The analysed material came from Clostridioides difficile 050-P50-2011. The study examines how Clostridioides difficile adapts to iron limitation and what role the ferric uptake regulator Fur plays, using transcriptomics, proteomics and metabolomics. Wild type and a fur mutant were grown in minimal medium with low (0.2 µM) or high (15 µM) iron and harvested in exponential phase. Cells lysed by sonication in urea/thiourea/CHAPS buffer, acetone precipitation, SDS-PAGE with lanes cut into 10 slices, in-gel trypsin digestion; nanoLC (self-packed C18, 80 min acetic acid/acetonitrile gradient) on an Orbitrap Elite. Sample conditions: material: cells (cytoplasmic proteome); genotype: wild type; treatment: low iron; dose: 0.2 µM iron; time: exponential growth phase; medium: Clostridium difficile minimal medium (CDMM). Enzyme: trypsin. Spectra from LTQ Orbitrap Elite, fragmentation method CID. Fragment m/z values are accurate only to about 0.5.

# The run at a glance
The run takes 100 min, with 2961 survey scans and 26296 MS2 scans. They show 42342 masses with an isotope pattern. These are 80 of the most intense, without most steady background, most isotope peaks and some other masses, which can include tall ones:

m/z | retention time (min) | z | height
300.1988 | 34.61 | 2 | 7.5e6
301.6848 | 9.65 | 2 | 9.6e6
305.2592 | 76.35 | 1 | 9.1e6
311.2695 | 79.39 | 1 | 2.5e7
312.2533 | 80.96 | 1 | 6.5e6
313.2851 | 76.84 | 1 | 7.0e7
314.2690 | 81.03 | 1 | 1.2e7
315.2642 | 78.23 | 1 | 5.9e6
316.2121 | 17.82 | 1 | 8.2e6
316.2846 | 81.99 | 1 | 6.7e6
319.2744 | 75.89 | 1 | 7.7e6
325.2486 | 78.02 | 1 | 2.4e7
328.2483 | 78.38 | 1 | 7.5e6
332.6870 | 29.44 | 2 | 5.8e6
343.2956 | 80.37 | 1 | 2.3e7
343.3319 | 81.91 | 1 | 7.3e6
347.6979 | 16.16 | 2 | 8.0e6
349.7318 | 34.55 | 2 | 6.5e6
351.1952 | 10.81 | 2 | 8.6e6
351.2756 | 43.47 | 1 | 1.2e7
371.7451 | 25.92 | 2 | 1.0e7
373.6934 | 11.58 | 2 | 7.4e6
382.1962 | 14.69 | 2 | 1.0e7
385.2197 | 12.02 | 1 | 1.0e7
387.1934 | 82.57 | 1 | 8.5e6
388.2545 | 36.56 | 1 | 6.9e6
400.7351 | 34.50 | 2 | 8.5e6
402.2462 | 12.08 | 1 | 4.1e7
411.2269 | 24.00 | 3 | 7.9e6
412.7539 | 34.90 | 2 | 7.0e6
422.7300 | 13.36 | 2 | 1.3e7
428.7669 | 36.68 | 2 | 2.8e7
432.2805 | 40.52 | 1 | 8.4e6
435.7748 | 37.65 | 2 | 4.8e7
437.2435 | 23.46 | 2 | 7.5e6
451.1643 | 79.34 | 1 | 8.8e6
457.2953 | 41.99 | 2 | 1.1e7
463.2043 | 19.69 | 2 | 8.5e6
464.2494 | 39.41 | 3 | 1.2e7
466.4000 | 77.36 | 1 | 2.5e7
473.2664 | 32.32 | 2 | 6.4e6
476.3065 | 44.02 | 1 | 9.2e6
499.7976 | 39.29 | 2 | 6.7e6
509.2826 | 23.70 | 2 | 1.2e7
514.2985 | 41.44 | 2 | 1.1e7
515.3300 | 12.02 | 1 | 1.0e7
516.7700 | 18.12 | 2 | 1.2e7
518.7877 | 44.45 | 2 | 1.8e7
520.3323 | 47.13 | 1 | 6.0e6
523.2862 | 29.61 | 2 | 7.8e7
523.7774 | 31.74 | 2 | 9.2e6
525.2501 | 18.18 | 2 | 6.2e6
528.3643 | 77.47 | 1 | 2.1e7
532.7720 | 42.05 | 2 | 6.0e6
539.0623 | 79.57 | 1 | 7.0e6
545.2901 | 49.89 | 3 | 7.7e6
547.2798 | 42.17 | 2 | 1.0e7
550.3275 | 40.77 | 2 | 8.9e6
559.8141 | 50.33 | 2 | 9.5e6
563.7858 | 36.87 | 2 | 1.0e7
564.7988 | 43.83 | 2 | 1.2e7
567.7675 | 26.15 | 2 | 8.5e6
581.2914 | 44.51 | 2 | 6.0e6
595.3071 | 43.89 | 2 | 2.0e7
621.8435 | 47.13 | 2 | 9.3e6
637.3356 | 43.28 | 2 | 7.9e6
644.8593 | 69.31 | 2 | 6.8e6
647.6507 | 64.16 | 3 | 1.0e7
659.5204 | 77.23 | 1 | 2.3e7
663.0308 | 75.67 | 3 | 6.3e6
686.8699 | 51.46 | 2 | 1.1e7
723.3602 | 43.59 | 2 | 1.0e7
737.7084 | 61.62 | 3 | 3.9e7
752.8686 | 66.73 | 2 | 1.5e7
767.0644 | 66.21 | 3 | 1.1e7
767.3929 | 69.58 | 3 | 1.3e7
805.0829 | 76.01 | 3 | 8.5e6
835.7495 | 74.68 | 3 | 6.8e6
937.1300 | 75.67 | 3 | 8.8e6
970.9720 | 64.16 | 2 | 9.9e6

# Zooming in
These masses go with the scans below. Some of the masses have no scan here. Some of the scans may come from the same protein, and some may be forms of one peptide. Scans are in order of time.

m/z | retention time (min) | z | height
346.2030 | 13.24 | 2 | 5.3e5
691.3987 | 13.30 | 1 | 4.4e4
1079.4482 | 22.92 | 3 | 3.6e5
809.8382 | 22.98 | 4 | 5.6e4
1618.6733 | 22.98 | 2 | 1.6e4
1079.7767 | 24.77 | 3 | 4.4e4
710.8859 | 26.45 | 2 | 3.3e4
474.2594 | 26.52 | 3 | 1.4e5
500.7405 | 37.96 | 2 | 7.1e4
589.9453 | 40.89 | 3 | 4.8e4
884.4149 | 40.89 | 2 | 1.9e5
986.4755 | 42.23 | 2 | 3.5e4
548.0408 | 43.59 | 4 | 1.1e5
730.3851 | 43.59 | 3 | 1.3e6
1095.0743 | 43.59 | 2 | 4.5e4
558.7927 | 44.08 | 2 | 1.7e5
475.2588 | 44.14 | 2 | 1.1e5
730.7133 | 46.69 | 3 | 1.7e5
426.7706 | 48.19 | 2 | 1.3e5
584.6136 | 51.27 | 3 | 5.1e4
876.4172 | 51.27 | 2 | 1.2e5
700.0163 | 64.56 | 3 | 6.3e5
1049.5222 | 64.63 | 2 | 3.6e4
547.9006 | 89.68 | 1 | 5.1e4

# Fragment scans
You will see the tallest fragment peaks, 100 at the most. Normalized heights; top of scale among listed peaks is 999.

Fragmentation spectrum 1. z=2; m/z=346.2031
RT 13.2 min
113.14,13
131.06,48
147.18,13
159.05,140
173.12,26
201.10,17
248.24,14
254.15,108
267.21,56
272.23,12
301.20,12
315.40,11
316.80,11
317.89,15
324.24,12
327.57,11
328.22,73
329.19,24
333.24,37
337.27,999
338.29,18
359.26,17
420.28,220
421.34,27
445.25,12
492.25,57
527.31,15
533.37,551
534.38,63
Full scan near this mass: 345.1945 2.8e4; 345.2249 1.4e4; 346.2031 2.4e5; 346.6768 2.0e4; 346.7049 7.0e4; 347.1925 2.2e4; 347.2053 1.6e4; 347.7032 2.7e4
Likeliest peptide: GTISSVK [almost certain, 99%]
Source protein: Hemagglutinin/adhesin cwpV (cwpV, Q188W0)
Fragment ions: [(337.27, "parent-H2O 2+"), (533.37, "y5"), (420.28, "y4"), (159.05, "b2"), (254.15, "b3-H2O"), (534.38, "y5 M+1"), (267.21, "y5 2+"), (131.06, "a2"), (333.24, "y3"), (421.34, "y4 M+1")]

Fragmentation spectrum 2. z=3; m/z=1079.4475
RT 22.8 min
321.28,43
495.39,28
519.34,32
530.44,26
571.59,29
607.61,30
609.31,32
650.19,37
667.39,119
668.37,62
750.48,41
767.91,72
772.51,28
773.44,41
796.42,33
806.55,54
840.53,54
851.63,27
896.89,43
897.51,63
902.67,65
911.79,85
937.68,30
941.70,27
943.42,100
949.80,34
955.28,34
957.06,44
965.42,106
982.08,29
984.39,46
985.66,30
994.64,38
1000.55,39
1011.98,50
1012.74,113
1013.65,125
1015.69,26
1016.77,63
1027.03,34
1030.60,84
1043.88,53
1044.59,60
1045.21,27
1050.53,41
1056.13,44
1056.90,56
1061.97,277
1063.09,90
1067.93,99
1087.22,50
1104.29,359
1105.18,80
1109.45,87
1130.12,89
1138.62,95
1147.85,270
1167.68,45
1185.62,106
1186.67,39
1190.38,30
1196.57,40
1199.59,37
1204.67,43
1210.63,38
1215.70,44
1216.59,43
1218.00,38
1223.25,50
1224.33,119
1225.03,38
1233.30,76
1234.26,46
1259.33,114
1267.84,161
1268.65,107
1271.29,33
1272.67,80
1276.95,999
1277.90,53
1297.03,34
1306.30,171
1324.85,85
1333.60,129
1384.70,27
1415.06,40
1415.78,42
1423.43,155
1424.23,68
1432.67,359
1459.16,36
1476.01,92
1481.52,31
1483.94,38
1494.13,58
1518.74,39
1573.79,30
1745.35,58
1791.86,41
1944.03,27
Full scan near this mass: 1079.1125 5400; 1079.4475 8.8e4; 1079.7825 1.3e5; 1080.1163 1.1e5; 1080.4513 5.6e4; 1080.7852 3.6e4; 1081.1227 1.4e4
Likeliest peptide: GDNSPTISGNSPSSNSSGGSSSSGGSSGGSSGGSSSSK [highly likely, 90%]
Source protein: Hemagglutinin/adhesin cwpV (cwpV, Q188W0)
Fragment ions: [(1276.95, "y31 2+"), (1104.29, "y27 2+"), (1147.85, "y28 2+"), (1267.84, "y31-H2O 2+ or y31-NH3 2+"), (1423.43, "y34-H2O 2+ or y34-NH3 2+"), (667.39, "b7-H2O"), (1224.33, "y30-H2O 2+ or y30-NH3 2+"), (1185.62, "y15"), (943.42, "b10"), (1138.62, "y28-H2O 2+"), (1476.01, "y35 2+"), (1109.45, "b12-H2O"), (911.79, "y23 2+"), (1030.60, "b11"), (1272.67, "y16"), (1233.30, "y30 2+"), (897.51, "y11"), (840.53, "y10"), (1011.98, "y25 2+"), (984.39, "y12"), (1204.67, "y29 2+"), (321.28, "y3"), (1415.06, "b34 2+"), (1186.67, "y15 M+1"), (609.31, "y7"), (495.39, "y5"), (772.51, "b8")]

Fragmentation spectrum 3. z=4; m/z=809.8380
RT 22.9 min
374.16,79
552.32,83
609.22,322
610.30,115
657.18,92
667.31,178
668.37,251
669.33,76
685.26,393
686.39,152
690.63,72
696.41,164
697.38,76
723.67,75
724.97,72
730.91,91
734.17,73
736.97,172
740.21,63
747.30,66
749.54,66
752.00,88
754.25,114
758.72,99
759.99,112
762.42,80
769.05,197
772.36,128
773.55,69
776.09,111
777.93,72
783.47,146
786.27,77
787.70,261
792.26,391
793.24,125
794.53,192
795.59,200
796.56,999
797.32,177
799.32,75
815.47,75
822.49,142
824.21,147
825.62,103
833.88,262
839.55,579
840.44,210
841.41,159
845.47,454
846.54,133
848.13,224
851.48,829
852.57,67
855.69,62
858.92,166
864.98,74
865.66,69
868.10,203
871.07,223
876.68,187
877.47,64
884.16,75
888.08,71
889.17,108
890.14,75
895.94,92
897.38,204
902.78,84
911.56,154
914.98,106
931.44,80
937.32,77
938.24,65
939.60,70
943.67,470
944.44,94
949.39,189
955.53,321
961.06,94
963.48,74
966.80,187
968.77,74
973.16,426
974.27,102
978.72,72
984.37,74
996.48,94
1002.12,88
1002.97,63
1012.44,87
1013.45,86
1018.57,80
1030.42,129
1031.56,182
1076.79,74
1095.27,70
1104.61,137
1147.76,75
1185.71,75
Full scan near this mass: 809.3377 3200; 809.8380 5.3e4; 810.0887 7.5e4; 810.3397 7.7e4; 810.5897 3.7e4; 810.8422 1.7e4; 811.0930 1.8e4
The same neutral mass as scan 2, in a different charge state and at about the same time. The peaks in common include that scan's b8, b11, y7, y11, y12 and y23 2+.
Likeliest peptide: GDNSPTISGNSPSSNSSGGSSSSGGSSGGSSGGSSSSK [almost certain, 99%]
Source protein: Hemagglutinin/adhesin cwpV (cwpV, Q188W0)
Fragment ions: [(685.26, "b7"), (609.22, "y7"), (668.37, "b7-NH3"), (897.38, "y11"), (868.10, "y22 2+"), (667.31, "b7-H2O"), (696.41, "y8"), (911.56, "y23 2+"), (686.39, "b7 M+1"), (783.47, "y9"), (1030.42, "b11"), (772.36, "b8"), (610.30, "y7 M+1"), (754.25, "b8-H2O"), (895.94, "b20 2+"), (552.32, "y6"), (374.16, "b4"), (669.33, "b7-NH3 M+1"), (697.38, "y8 M+1"), (984.37, "y12"), (939.60, "b21 2+"), (773.55, "b8 M+1")]

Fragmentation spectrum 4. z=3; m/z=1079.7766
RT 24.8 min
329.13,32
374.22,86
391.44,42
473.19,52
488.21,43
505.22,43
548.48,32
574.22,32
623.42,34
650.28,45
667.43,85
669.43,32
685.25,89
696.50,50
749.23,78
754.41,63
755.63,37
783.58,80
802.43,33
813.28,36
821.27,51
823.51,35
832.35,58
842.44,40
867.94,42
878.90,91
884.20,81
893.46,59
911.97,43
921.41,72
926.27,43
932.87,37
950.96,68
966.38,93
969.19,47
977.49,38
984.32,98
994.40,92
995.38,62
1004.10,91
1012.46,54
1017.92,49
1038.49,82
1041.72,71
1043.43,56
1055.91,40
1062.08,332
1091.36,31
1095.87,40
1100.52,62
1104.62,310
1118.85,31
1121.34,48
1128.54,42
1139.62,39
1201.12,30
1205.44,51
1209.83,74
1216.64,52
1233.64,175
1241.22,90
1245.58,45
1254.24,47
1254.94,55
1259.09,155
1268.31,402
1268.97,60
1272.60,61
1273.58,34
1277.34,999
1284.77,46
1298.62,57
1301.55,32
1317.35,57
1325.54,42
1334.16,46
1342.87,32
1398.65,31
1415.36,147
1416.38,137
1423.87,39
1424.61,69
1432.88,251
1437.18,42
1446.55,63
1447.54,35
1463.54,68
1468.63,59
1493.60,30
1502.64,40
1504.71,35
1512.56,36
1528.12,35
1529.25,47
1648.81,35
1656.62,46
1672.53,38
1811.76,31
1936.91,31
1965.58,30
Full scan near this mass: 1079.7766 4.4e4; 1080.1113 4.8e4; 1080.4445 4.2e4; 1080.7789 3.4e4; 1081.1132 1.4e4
Against scan 3, this peptide measures about 0.99 Da heavier. Shared peaks include scan 3's b4, b7, y9, y12 and y22 2+.
Likeliest peptide: GDNSPTISGNSPSSN(deam)SSGGSSSSGGSSGGSSGGSSSSK [more likely than not, 80%]
Source protein: Hemagglutinin/adhesin cwpV (cwpV, Q188W0), if the peptide is right
Fragment ions: [(1277.34, "y31 2+"), (1268.31, "y31-H2O 2+ or y31-NH3 2+"), (1104.62, "y27 2+"), (1432.88, "y34 2+"), (1233.64, "y30 2+"), (1415.36, "b34 2+"), (984.32, "y12"), (966.38, "y12-H2O"), (685.25, "b7"), (374.22, "b4"), (667.43, "b7-H2O"), (783.58, "y9"), (1446.55, "y18"), (1272.60, "y16"), (867.94, "y22 2+"), (1128.54, "y14"), (1502.64, "b36 2+"), (1447.54, "y18 M+1"), (1273.58, "y16 M+1"), (1301.55, "b14"), (1936.91, "y24")]

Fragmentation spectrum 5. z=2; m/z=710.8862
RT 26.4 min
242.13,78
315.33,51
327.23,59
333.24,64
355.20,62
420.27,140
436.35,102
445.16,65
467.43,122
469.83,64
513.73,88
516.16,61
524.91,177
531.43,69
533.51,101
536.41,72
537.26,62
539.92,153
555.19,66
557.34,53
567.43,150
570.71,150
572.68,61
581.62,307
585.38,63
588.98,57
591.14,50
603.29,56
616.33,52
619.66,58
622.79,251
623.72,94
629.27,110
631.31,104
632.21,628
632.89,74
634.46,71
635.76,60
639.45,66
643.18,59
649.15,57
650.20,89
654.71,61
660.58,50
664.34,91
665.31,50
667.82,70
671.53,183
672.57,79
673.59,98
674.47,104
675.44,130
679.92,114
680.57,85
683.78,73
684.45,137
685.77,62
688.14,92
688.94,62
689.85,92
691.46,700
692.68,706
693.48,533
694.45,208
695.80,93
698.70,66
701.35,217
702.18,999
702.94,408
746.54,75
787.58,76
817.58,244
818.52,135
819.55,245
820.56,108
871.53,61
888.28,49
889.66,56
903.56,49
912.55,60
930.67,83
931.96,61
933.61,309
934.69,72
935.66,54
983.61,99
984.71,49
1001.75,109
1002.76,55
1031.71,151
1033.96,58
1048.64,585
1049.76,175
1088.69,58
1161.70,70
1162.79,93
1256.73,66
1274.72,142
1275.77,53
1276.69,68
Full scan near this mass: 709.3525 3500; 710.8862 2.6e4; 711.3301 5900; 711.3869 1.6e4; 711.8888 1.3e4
Compared with scan 1, this peptide measures about 729.37 Da heavier. Shared peaks include that scan's y3, y4 and y5. Moved by the same mass, divided by the ion's charge: that scan's y5 2+ to 632.21 (y12 2+ here).
Likeliest peptide: GTTIDNKGTISSVK [almost certain, 99%]
Source protein: Hemagglutinin/adhesin cwpV (cwpV, Q188W0)
Fragment ions: [(702.18, "parent-H2O 2+"), (691.46, "y7"), (632.21, "y12 2+"), (1048.64, "y10"), (933.61, "y9"), (581.62, "y11 2+"), (819.55, "y8"), (524.91, "y10 2+"), (1049.76, "y10 M+1"), (1274.72, "b13"), (420.27, "y4"), (467.43, "y9 2+"), (820.56, "y8 M+1"), (533.51, "y5"), (983.61, "b10-H2O"), (242.13, "b3-H2O"), (787.58, "b8"), (934.69, "y9 M+1"), (634.46, "y6"), (1161.70, "y11"), (1256.73, "b13-H2O"), (333.24, "y3"), (585.38, "b6-NH3"), (355.20, "b4-H2O"), (871.53, "b9-NH3"), (1088.69, "b11"), (1275.77, "b13 M+1"), (616.33, "y6-H2O"), (315.33, "y3-H2O"), (984.71, "b10-H2O M+1")]

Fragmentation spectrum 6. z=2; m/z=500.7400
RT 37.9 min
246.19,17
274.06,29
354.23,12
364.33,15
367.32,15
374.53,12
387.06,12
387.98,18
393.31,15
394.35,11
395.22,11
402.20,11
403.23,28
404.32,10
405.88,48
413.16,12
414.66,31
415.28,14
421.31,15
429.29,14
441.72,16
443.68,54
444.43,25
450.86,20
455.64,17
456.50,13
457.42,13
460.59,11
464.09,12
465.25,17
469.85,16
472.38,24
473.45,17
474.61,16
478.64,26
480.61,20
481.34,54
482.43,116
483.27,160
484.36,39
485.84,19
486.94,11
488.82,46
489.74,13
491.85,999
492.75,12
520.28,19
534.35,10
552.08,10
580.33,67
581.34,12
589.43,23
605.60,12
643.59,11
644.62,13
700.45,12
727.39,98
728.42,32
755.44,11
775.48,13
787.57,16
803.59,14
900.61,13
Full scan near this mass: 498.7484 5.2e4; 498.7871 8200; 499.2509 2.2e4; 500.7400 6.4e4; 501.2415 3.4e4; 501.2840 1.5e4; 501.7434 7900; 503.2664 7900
Likeliest peptide: DGTFVNYGK [more likely than not, 80%]
Source protein: Hemagglutinin/adhesin cwpV (cwpV, Q188W0), if the peptide is right
Fragment ions: [(491.85, "parent-H2O 2+"), (727.39, "y6"), (580.33, "y5"), (481.34, "y4"), (405.88, "y7-H2O 2+"), (728.42, "y6 M+1"), (414.66, "y7 2+"), (274.06, "b3"), (403.23, "b4-H2O"), (581.34, "y5 M+1"), (404.32, "b4-H2O M+1")]

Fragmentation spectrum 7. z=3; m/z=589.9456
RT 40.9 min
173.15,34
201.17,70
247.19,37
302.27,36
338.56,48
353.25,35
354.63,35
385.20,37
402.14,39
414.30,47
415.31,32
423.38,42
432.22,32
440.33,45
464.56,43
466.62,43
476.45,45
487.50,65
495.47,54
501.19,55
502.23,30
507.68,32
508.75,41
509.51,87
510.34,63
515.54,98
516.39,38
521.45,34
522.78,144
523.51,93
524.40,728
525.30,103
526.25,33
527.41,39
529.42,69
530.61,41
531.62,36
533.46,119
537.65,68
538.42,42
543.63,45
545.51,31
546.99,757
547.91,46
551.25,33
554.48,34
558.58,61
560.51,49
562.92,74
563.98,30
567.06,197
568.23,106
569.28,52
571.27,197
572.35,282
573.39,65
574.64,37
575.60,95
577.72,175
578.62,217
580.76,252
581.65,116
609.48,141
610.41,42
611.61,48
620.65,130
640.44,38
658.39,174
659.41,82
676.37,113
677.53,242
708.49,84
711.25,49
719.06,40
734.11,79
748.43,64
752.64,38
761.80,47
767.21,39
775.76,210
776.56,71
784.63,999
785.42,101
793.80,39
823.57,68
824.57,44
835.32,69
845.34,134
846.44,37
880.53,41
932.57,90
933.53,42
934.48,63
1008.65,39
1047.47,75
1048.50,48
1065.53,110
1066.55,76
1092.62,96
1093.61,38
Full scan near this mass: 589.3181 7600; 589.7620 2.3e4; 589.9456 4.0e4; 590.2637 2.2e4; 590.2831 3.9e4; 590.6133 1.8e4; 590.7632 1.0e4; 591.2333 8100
Likeliest peptide: TVTINM(ox)PN(deam)GDVNNYAK [highly likely, 95%]
Source protein: Hemagglutinin/adhesin cwpV (cwpV, Q188W0)
Fragment ions: [(784.63, "y14 2+"), (546.99, "y10 2+"), (580.76, "b11 2+"), (677.53, "y12 2+"), (571.27, "b11-H2O 2+"), (658.39, "b6-H2O"), (609.48, "y5"), (620.65, "y11 2+"), (676.37, "b6"), (1092.62, "y10"), (708.49, "y6"), (529.42, "b5"), (823.57, "y7"), (495.47, "y4"), (824.57, "y7 M+1"), (610.41, "y5 M+1"), (880.53, "y8"), (1093.61, "y10 M+1"), (302.27, "b3")]

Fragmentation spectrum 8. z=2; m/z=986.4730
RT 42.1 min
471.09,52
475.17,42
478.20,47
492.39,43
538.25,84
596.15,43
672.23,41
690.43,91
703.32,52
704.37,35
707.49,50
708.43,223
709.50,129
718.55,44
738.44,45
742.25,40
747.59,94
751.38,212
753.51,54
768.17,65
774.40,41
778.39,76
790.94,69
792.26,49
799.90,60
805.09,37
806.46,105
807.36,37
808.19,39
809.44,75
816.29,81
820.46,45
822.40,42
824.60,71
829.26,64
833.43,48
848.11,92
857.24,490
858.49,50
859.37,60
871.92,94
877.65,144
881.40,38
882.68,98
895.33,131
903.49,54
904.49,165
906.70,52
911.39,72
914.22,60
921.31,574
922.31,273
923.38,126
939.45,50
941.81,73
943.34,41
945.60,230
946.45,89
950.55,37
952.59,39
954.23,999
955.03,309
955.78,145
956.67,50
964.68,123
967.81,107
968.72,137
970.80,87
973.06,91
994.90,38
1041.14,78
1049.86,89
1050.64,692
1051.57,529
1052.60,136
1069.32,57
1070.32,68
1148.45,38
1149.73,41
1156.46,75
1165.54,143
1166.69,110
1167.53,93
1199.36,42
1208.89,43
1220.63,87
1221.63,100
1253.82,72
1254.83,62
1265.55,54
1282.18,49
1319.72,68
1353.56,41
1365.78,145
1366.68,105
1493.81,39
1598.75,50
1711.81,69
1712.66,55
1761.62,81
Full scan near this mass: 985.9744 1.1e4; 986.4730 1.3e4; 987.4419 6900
Likeliest peptide: M(ox)ASGDKTVDPSDNTYILK picked at isotope +1 [almost certain, 99%]
Source protein: Hemagglutinin/adhesin cwpV (cwpV, Q188W0)
Fragment ions: [(1050.64, "y9"), (921.31, "b9"), (1051.57, "y9 M+1"), (922.31, "b9 M+1"), (751.38, "y6"), (1365.78, "y12"), (1165.54, "y10"), (1166.69, "y10 M+1"), (806.46, "b8"), (1366.68, "y12 M+1"), (747.59, "y13 2+"), (690.43, "b7-NH3"), (1220.63, "b12"), (778.39, "a8"), (1711.81, "b16"), (1712.66, "b16 M+1"), (707.49, "b7"), (1598.75, "b15"), (478.20, "b5"), (1493.81, "y13"), (805.09, "y14 2+"), (807.36, "b8 M+1")]

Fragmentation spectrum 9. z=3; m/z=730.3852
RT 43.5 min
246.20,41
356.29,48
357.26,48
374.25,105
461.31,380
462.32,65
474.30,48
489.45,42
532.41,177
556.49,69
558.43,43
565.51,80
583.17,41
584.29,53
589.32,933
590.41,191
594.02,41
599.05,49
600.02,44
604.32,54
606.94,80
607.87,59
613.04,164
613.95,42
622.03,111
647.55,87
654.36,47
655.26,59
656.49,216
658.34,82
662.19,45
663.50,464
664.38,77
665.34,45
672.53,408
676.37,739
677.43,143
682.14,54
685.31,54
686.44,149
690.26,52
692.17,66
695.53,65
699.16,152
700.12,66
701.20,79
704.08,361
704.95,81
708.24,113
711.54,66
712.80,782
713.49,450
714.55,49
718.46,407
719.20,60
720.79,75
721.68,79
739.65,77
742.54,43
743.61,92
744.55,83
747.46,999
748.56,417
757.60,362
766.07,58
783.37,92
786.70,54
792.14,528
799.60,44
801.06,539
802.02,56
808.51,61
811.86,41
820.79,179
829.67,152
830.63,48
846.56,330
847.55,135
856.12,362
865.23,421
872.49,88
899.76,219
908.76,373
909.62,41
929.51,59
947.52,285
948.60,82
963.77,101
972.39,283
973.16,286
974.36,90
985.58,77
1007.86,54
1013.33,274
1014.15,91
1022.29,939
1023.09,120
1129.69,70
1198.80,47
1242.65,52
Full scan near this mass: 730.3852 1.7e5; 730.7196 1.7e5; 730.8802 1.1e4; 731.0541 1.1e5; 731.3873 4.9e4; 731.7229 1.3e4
Likeliest peptide: IENNSKGEIGSLTVASGASQVK [almost certain, 99%]
Source protein: Hemagglutinin/adhesin cwpV (cwpV, Q188W0)
Fragment ions: [(747.46, "y8"), (1022.29, "b21 2+"), (589.32, "y6"), (676.37, "y7"), (801.06, "b16 2+"), (792.14, "b16-H2O 2+"), (663.50, "b13-H2O 2+"), (865.23, "b18 2+"), (748.56, "y8 M+1"), (672.53, "b13 2+"), (461.31, "y4"), (908.76, "b19 2+"), (757.60, "b15 2+"), (856.12, "b18-H2O 2+"), (846.56, "y9"), (947.52, "y10"), (972.39, "b20 2+"), (590.41, "y6 M+1"), (532.41, "y5"), (613.04, "b12-H2O 2+"), (829.67, "b17 2+"), (686.44, "b6"), (677.43, "y7 M+1"), (847.55, "y9 M+1"), (622.03, "b12 2+"), (374.25, "y3"), (743.61, "y16-H2O 2+"), (872.49, "b8"), (948.60, "y10 M+1"), (658.34, "y7-H2O or a6"), (985.58, "b9"), (462.32, "y4 M+1"), (929.51, "y10-H2O"), (1242.65, "b12"), (356.29, "y3-H2O"), (474.30, "y10 2+"), (246.20, "y2")]

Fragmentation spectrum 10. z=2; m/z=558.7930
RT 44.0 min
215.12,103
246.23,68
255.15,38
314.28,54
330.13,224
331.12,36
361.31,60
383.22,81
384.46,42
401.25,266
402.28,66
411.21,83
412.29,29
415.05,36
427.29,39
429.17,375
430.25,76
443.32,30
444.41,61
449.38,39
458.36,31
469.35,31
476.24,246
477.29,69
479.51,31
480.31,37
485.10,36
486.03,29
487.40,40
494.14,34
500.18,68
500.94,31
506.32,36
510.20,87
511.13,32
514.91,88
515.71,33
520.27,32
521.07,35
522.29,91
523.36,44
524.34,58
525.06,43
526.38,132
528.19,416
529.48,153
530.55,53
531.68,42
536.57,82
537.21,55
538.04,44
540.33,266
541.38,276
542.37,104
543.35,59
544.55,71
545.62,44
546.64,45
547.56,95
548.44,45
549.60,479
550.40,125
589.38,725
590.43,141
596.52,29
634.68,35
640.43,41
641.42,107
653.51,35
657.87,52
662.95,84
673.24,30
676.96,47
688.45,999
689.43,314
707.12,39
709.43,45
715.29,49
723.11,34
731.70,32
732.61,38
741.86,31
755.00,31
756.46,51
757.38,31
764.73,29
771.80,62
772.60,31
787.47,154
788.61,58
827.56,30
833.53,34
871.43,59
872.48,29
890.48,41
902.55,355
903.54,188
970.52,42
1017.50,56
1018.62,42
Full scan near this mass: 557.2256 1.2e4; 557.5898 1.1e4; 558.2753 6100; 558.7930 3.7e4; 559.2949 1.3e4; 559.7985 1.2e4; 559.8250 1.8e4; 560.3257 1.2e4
Likeliest peptide: VDDVVIDDVK [almost certain, 99%]
Source protein: Hemagglutinin/adhesin cwpV (cwpV, Q188W0)
Fragment ions: [(688.45, "y6"), (589.38, "y5"), (549.60, "parent-H2O 2+"), (528.19, "b5"), (429.17, "b4"), (902.55, "y8"), (689.43, "y6 M+1"), (401.25, "a4"), (476.24, "y4"), (330.13, "b3"), (903.54, "y8 M+1"), (787.47, "y7"), (590.43, "y5 M+1"), (641.42, "b6"), (215.12, "b2"), (510.20, "b5-H2O"), (411.21, "b4-H2O"), (430.25, "b4 M+1"), (477.29, "y4 M+1"), (246.23, "y2"), (361.31, "y3"), (871.43, "b8"), (788.61, "y7 M+1"), (1017.50, "y9"), (756.46, "b7"), (1018.62, "y9 M+1"), (970.52, "b9"), (511.13, "b5-H2O M+1"), (757.38, "b7 M+1"), (872.48, "b8 M+1"), (412.29, "b4-H2O M+1")]

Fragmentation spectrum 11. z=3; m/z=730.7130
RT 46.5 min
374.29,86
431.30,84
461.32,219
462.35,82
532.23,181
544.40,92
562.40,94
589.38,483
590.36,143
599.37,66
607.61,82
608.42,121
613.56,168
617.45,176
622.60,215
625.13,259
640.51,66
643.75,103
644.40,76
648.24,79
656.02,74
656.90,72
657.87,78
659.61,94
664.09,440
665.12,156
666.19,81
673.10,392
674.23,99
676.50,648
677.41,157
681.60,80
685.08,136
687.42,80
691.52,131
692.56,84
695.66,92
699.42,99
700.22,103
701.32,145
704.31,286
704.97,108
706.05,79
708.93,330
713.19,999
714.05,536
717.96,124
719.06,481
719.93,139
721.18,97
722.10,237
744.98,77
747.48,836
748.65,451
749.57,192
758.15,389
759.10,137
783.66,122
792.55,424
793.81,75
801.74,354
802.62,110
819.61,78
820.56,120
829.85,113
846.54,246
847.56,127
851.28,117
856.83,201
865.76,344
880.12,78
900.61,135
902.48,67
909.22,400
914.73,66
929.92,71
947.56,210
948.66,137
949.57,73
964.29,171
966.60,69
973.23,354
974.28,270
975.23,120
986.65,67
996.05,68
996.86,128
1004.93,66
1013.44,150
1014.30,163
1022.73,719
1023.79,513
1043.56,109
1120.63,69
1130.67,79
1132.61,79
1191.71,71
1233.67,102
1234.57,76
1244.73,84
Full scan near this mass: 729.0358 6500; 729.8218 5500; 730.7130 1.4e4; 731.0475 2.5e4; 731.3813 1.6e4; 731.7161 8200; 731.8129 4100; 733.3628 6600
Likeliest peptide: IEN(deam)NSKGEIGSLTVASGASQVK [about even, 50%]; or IENN(deam)SKGEIGSLTVASGASQVK [about even, 45%]
Source protein: Hemagglutinin/adhesin cwpV (cwpV, Q188W0)
Fragment ions for the first candidate: [(747.48, "y8"), (1022.73, "b21 2+"), (676.50, "y7"), (589.38, "y6"), (748.65, "y8 M+1"), (664.09, "b13-H2O 2+"), (792.55, "b16-H2O 2+"), (909.22, "b19 2+"), (673.10, "b13 2+"), (758.15, "b15 2+"), (801.74, "b16 2+"), (973.23, "b20 2+"), (865.76, "b18 2+"), (846.54, "y9"), (461.32, "y4"), (622.60, "b12 2+"), (947.56, "y10"), (532.23, "y5"), (613.56, "b12-H2O 2+"), (677.41, "y7 M+1"), (590.36, "y6 M+1"), (948.66, "y10 M+1"), (847.56, "y9 M+1"), (1043.56, "b10"), (659.61, "y14 2+"), (374.29, "y3"), (462.35, "y4 M+1"), (687.42, "b6"), (986.65, "b9")]

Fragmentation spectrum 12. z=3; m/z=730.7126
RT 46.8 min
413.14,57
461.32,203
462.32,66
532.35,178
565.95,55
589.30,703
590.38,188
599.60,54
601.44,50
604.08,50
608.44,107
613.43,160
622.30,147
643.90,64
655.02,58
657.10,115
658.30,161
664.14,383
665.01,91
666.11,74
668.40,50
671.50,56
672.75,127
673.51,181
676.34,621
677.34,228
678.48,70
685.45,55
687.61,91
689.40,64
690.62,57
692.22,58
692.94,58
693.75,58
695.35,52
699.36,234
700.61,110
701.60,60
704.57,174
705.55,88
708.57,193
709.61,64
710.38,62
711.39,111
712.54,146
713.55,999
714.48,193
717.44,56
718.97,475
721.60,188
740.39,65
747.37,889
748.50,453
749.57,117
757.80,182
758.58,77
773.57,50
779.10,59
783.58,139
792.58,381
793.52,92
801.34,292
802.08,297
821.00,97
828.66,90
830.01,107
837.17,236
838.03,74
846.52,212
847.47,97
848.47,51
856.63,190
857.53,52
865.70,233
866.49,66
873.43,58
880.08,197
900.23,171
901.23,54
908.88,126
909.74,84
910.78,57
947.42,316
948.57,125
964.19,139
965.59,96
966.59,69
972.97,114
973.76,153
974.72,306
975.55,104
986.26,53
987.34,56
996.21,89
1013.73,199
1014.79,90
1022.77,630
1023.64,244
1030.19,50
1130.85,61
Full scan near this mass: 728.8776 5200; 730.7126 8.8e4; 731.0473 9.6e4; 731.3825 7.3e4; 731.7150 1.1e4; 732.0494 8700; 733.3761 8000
Likeliest peptide: IEN(deam)NSKGEIGSLTVASGASQVK [about even, 45%]; or IENN(deam)SKGEIGSLTVASGASQVK [about even, 45%]
Source protein: Hemagglutinin/adhesin cwpV (cwpV, Q188W0)
Fragment ions for the first candidate: [(713.55, "b14-H2O 2+"), (747.37, "y8"), (589.30, "y6"), (1022.77, "b21 2+"), (676.34, "y7"), (748.50, "y8 M+1"), (792.58, "b16-H2O 2+"), (947.42, "y10"), (974.72, "y20 2+"), (801.34, "b16 2+"), (865.70, "b18 2+"), (677.34, "y7 M+1"), (846.52, "y9"), (461.32, "y4"), (590.38, "y6 M+1"), (757.80, "b15 2+"), (532.35, "y5"), (658.30, "y7-H2O"), (613.43, "b12-H2O 2+"), (622.30, "b12 2+"), (672.75, "b13 2+"), (908.88, "b19 2+"), (948.57, "y10 M+1"), (972.97, "b20 2+"), (830.01, "b17 2+"), (821.00, "b17-H2O 2+"), (847.47, "y9 M+1"), (462.32, "y4 M+1"), (873.43, "b8")]

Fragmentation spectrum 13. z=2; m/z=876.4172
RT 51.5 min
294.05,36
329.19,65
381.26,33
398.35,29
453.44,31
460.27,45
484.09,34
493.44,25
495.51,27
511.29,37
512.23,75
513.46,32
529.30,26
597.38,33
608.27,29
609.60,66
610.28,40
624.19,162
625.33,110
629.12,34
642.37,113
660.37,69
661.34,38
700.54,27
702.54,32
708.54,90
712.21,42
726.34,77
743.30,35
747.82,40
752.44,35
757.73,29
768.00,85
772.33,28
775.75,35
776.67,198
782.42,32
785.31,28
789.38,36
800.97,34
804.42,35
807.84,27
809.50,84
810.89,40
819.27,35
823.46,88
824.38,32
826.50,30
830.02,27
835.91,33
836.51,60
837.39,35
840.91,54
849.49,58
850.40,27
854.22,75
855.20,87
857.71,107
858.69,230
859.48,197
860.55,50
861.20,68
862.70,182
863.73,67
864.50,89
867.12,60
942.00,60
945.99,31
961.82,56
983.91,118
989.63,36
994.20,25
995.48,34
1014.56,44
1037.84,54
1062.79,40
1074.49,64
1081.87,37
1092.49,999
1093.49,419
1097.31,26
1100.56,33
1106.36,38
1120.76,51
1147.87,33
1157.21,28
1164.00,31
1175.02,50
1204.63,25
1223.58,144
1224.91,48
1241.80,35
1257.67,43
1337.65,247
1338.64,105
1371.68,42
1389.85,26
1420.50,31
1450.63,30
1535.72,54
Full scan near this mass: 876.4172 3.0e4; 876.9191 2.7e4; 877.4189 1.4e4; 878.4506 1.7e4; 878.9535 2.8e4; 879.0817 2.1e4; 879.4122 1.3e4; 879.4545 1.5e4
Against scan 7, this peptide measures about 16.00 Da lighter. The peaks in common include scan 7's b5, y6, y7 and y10. Moved by the same mass, divided by the ion's charge: that scan's b6 to 660.37, y14 2+ to 776.67.
Likeliest peptide: TVTINMPN(deam)GDVNNYAK [highly likely, 90%]
Source protein: Hemagglutinin/adhesin cwpV (cwpV, Q188W0)
Fragment ions: [(1092.49, "y10"), (1093.49, "y10 M+1"), (1337.65, "y12"), (776.67, "y14 2+"), (1223.58, "y11"), (642.37, "b6-H2O"), (1338.64, "y12 M+1"), (708.54, "y6"), (823.46, "y7"), (512.23, "b5-NH3"), (660.37, "b6"), (1074.49, "y10-H2O"), (1257.67, "b12"), (1371.68, "b13"), (661.34, "b6 M+1"), (511.29, "b5-H2O"), (995.48, "y9"), (381.26, "y3"), (824.38, "y7 M+1"), (1450.63, "y13"), (529.30, "b5")]

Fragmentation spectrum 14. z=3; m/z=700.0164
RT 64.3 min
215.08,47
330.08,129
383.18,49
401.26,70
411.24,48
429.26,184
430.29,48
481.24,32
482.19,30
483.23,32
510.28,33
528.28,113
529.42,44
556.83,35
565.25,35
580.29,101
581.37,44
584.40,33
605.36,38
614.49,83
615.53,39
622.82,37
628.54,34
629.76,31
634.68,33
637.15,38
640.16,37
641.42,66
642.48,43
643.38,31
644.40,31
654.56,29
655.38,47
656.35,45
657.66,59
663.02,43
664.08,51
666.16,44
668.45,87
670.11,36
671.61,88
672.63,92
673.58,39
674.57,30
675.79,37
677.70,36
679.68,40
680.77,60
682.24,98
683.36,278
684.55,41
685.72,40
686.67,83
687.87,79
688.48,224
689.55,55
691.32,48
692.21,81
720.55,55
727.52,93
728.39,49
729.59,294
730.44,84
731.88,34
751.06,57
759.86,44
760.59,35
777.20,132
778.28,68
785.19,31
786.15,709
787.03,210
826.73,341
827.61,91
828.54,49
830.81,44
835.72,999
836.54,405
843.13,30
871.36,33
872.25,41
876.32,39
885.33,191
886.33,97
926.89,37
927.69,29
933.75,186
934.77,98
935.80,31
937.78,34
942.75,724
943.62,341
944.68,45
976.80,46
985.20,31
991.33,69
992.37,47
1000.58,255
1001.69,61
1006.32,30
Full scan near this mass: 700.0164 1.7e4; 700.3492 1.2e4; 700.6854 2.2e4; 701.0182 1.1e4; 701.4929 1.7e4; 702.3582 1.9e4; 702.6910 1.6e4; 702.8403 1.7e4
Compared with scan 10, this peptide measures about 981.46 Da heavier. Shared peaks include scan 10's b2, b3, b4, b5, b6 and b8.
Likeliest peptide: VDDVVIDDVKDGTFVNYGK [almost certain, 99%]
Source protein: Hemagglutinin/adhesin cwpV (cwpV, Q188W0)
Fragment ions: [(835.72, "y15 2+"), (942.75, "y17 2+"), (786.15, "y14 2+"), (729.59, "y13 2+"), (1000.58, "y9"), (885.33, "y8 or y16 2+"), (429.26, "b4"), (330.08, "b3"), (528.28, "b5"), (580.29, "y5"), (727.52, "y6"), (614.49, "y11 2+"), (686.67, "b13 2+"), (641.42, "b6"), (1001.69, "y9 M+1"), (728.39, "y6 M+1"), (430.29, "b4 M+1"), (215.08, "b2"), (529.42, "b5 M+1"), (581.37, "y5 M+1"), (871.36, "b8"), (481.24, "y4")]

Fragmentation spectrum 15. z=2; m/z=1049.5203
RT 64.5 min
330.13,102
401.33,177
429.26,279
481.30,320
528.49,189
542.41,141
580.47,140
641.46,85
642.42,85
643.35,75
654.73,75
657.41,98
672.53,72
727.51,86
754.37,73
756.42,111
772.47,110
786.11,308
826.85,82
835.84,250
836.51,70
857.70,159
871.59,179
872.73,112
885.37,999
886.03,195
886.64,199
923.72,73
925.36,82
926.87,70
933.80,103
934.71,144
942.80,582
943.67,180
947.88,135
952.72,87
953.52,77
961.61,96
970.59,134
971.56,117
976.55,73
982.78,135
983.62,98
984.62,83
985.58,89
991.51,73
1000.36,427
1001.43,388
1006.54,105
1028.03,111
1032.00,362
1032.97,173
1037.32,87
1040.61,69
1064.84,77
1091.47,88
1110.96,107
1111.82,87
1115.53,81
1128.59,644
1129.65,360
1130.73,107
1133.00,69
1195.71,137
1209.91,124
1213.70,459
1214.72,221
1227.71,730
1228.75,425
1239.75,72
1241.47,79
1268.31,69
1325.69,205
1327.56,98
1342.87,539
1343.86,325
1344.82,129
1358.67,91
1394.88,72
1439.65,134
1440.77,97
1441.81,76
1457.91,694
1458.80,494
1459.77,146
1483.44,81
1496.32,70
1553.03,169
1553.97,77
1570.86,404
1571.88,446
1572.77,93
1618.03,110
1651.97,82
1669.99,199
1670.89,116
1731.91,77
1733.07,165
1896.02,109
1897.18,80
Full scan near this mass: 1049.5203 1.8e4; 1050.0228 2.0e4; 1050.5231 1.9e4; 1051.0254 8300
Same neutral mass as scan 14, in a different charge state and at about the same time. Recurring here: that scan's b4, b6, b8, y4, y5, y6, y14 2+ and y17 2+.
Likeliest peptide: VDDVVIDDVKDGTFVNYGK [almost certain, 99%]
Source protein: Hemagglutinin/adhesin cwpV (cwpV, Q188W0)
Fragment ions: [(885.37, "y8 or y16 2+"), (1227.71, "y11"), (1457.91, "y13"), (1128.59, "y10"), (942.80, "y17 2+"), (1342.87, "y12"), (1458.80, "y13 M+1"), (1213.70, "b11"), (1571.88, "y14 M+1"), (1000.36, "y9 or y18 2+"), (1228.75, "y11 M+1"), (1570.86, "y14"), (1129.65, "y10 M+1"), (1343.86, "y12 M+1"), (481.30, "y4"), (786.11, "y14 2+"), (429.26, "b4"), (1214.72, "b11 M+1"), (1325.69, "y12-NH3"), (1669.99, "y15"), (871.59, "b8"), (401.33, "a4"), (580.47, "y5"), (1195.71, "b11-H2O"), (970.59, "b9"), (1670.89, "y15 M+1"), (872.73, "b8 M+1"), (756.42, "b7"), (330.13, "b3"), (727.51, "y6"), (641.46, "b6"), (1731.91, "b16"), (976.55, "b18 2+"), (1040.61, "parent-H2O 2+")]

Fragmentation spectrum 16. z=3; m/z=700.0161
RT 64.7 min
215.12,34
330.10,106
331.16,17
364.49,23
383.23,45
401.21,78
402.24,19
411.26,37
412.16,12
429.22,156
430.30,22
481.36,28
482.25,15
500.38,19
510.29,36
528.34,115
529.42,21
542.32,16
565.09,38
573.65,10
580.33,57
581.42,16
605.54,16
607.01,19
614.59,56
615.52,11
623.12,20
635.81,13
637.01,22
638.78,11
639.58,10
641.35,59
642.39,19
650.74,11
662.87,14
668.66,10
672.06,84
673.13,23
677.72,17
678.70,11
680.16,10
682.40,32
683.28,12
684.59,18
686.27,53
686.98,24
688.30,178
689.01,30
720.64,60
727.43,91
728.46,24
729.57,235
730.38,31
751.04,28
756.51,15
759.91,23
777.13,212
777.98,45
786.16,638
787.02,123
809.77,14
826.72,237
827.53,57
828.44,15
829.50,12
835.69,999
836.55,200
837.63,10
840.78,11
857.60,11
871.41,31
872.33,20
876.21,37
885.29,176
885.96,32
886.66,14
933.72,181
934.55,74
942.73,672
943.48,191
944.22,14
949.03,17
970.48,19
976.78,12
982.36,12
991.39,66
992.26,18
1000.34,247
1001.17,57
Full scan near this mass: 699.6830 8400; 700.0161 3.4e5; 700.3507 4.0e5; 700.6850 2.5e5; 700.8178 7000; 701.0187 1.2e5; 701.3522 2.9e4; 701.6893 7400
Same neutral mass as scan 15, at another charge and at about the same time. The peaks in common include scan 15's b4, b6, b8, y4, y5, y6, y14 2+ and y17 2+.
Likeliest peptide: VDDVVIDDVKDGTFVNYGK [almost certain, 99%]
Source protein: Hemagglutinin/adhesin cwpV (cwpV, Q188W0)
Fragment ions: [(835.69, "y15 2+"), (942.73, "y17 2+"), (786.16, "y14 2+"), (1000.34, "y18 2+ or y9"), (729.57, "y13 2+"), (777.13, "y14-H2O 2+"), (885.29, "y16 2+ or y8"), (429.22, "b4"), (528.34, "b5"), (330.10, "b3"), (727.43, "y6"), (672.06, "y12 2+"), (401.21, "a4"), (641.35, "b6"), (580.33, "y5"), (686.27, "b13 2+"), (411.26, "b4-H2O"), (510.29, "b5-H2O"), (215.12, "b2"), (871.41, "b8"), (481.36, "y4"), (728.46, "y6 M+1"), (759.91, "b14 2+"), (430.30, "b4 M+1"), (529.42, "b5 M+1"), (872.33, "b8 M+1"), (642.39, "b6 M+1"), (581.42, "y5 M+1"), (412.16, "b4-H2O M+1")]

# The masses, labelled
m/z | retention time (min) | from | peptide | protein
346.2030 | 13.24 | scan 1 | GTISSVK | cwpV
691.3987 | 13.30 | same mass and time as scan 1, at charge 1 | GTISSVK | cwpV
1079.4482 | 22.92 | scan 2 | GDNSPTISGNSPSSNSSGGSSSSGGSSGGSSGGSSSSK | cwpV
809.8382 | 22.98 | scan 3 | GDNSPTISGNSPSSNSSGGSSSSGGSSGGSSGGSSSSK | cwpV
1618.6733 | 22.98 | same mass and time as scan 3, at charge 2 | GDNSPTISGNSPSSNSSGGSSSSGGSSGGSSGGSSSSK | cwpV
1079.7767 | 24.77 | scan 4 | GDNSPTISGNSPSSN(deam)SSGGSSSSGGSSGGSSGGSSSSK (uncertain) | cwpV, if the peptide is right
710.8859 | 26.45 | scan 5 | GTTIDNKGTISSVK | cwpV
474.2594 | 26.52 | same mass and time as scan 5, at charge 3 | GTTIDNKGTISSVK | cwpV
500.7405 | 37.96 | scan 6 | DGTFVNYGK (uncertain) | cwpV, if the peptide is right
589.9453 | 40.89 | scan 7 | TVTINM(ox)PN(deam)GDVNNYAK | cwpV
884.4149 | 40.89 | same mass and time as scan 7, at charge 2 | TVTINM(ox)PN(deam)GDVNNYAK | cwpV
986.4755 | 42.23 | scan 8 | M(ox)ASGDKTVDPSDNTYILK picked at isotope +1 | cwpV
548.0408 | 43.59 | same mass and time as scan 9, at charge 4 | IENNSKGEIGSLTVASGASQVK | cwpV
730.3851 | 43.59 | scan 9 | IENNSKGEIGSLTVASGASQVK | cwpV
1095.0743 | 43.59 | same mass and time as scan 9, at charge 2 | IENNSKGEIGSLTVASGASQVK | cwpV
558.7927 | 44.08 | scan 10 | VDDVVIDDVK | cwpV
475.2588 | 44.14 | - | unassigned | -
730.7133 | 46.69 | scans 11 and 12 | IEN(deam)NSKGEIGSLTVASGASQVK (site uncertain) | cwpV
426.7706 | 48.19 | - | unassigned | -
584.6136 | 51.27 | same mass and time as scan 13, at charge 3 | TVTINMPN(deam)GDVNNYAK | cwpV
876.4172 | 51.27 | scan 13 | TVTINMPN(deam)GDVNNYAK | cwpV
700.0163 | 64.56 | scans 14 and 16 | VDDVVIDDVKDGTFVNYGK | cwpV
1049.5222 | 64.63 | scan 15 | VDDVVIDDVKDGTFVNYGK | cwpV
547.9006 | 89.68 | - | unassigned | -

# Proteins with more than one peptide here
- Scans 1, 2, 3, 5, 7, 8, 9, 10, 11, 12, 13, 14, 15 and 16: 8 peptides of Hemagglutinin/adhesin cwpV (cwpV, Q188W0). These scans cover residues 385-419, 433-454, 470-521 and 536-553 of its 1622 residues. Scans 4 and 6 may belong here too.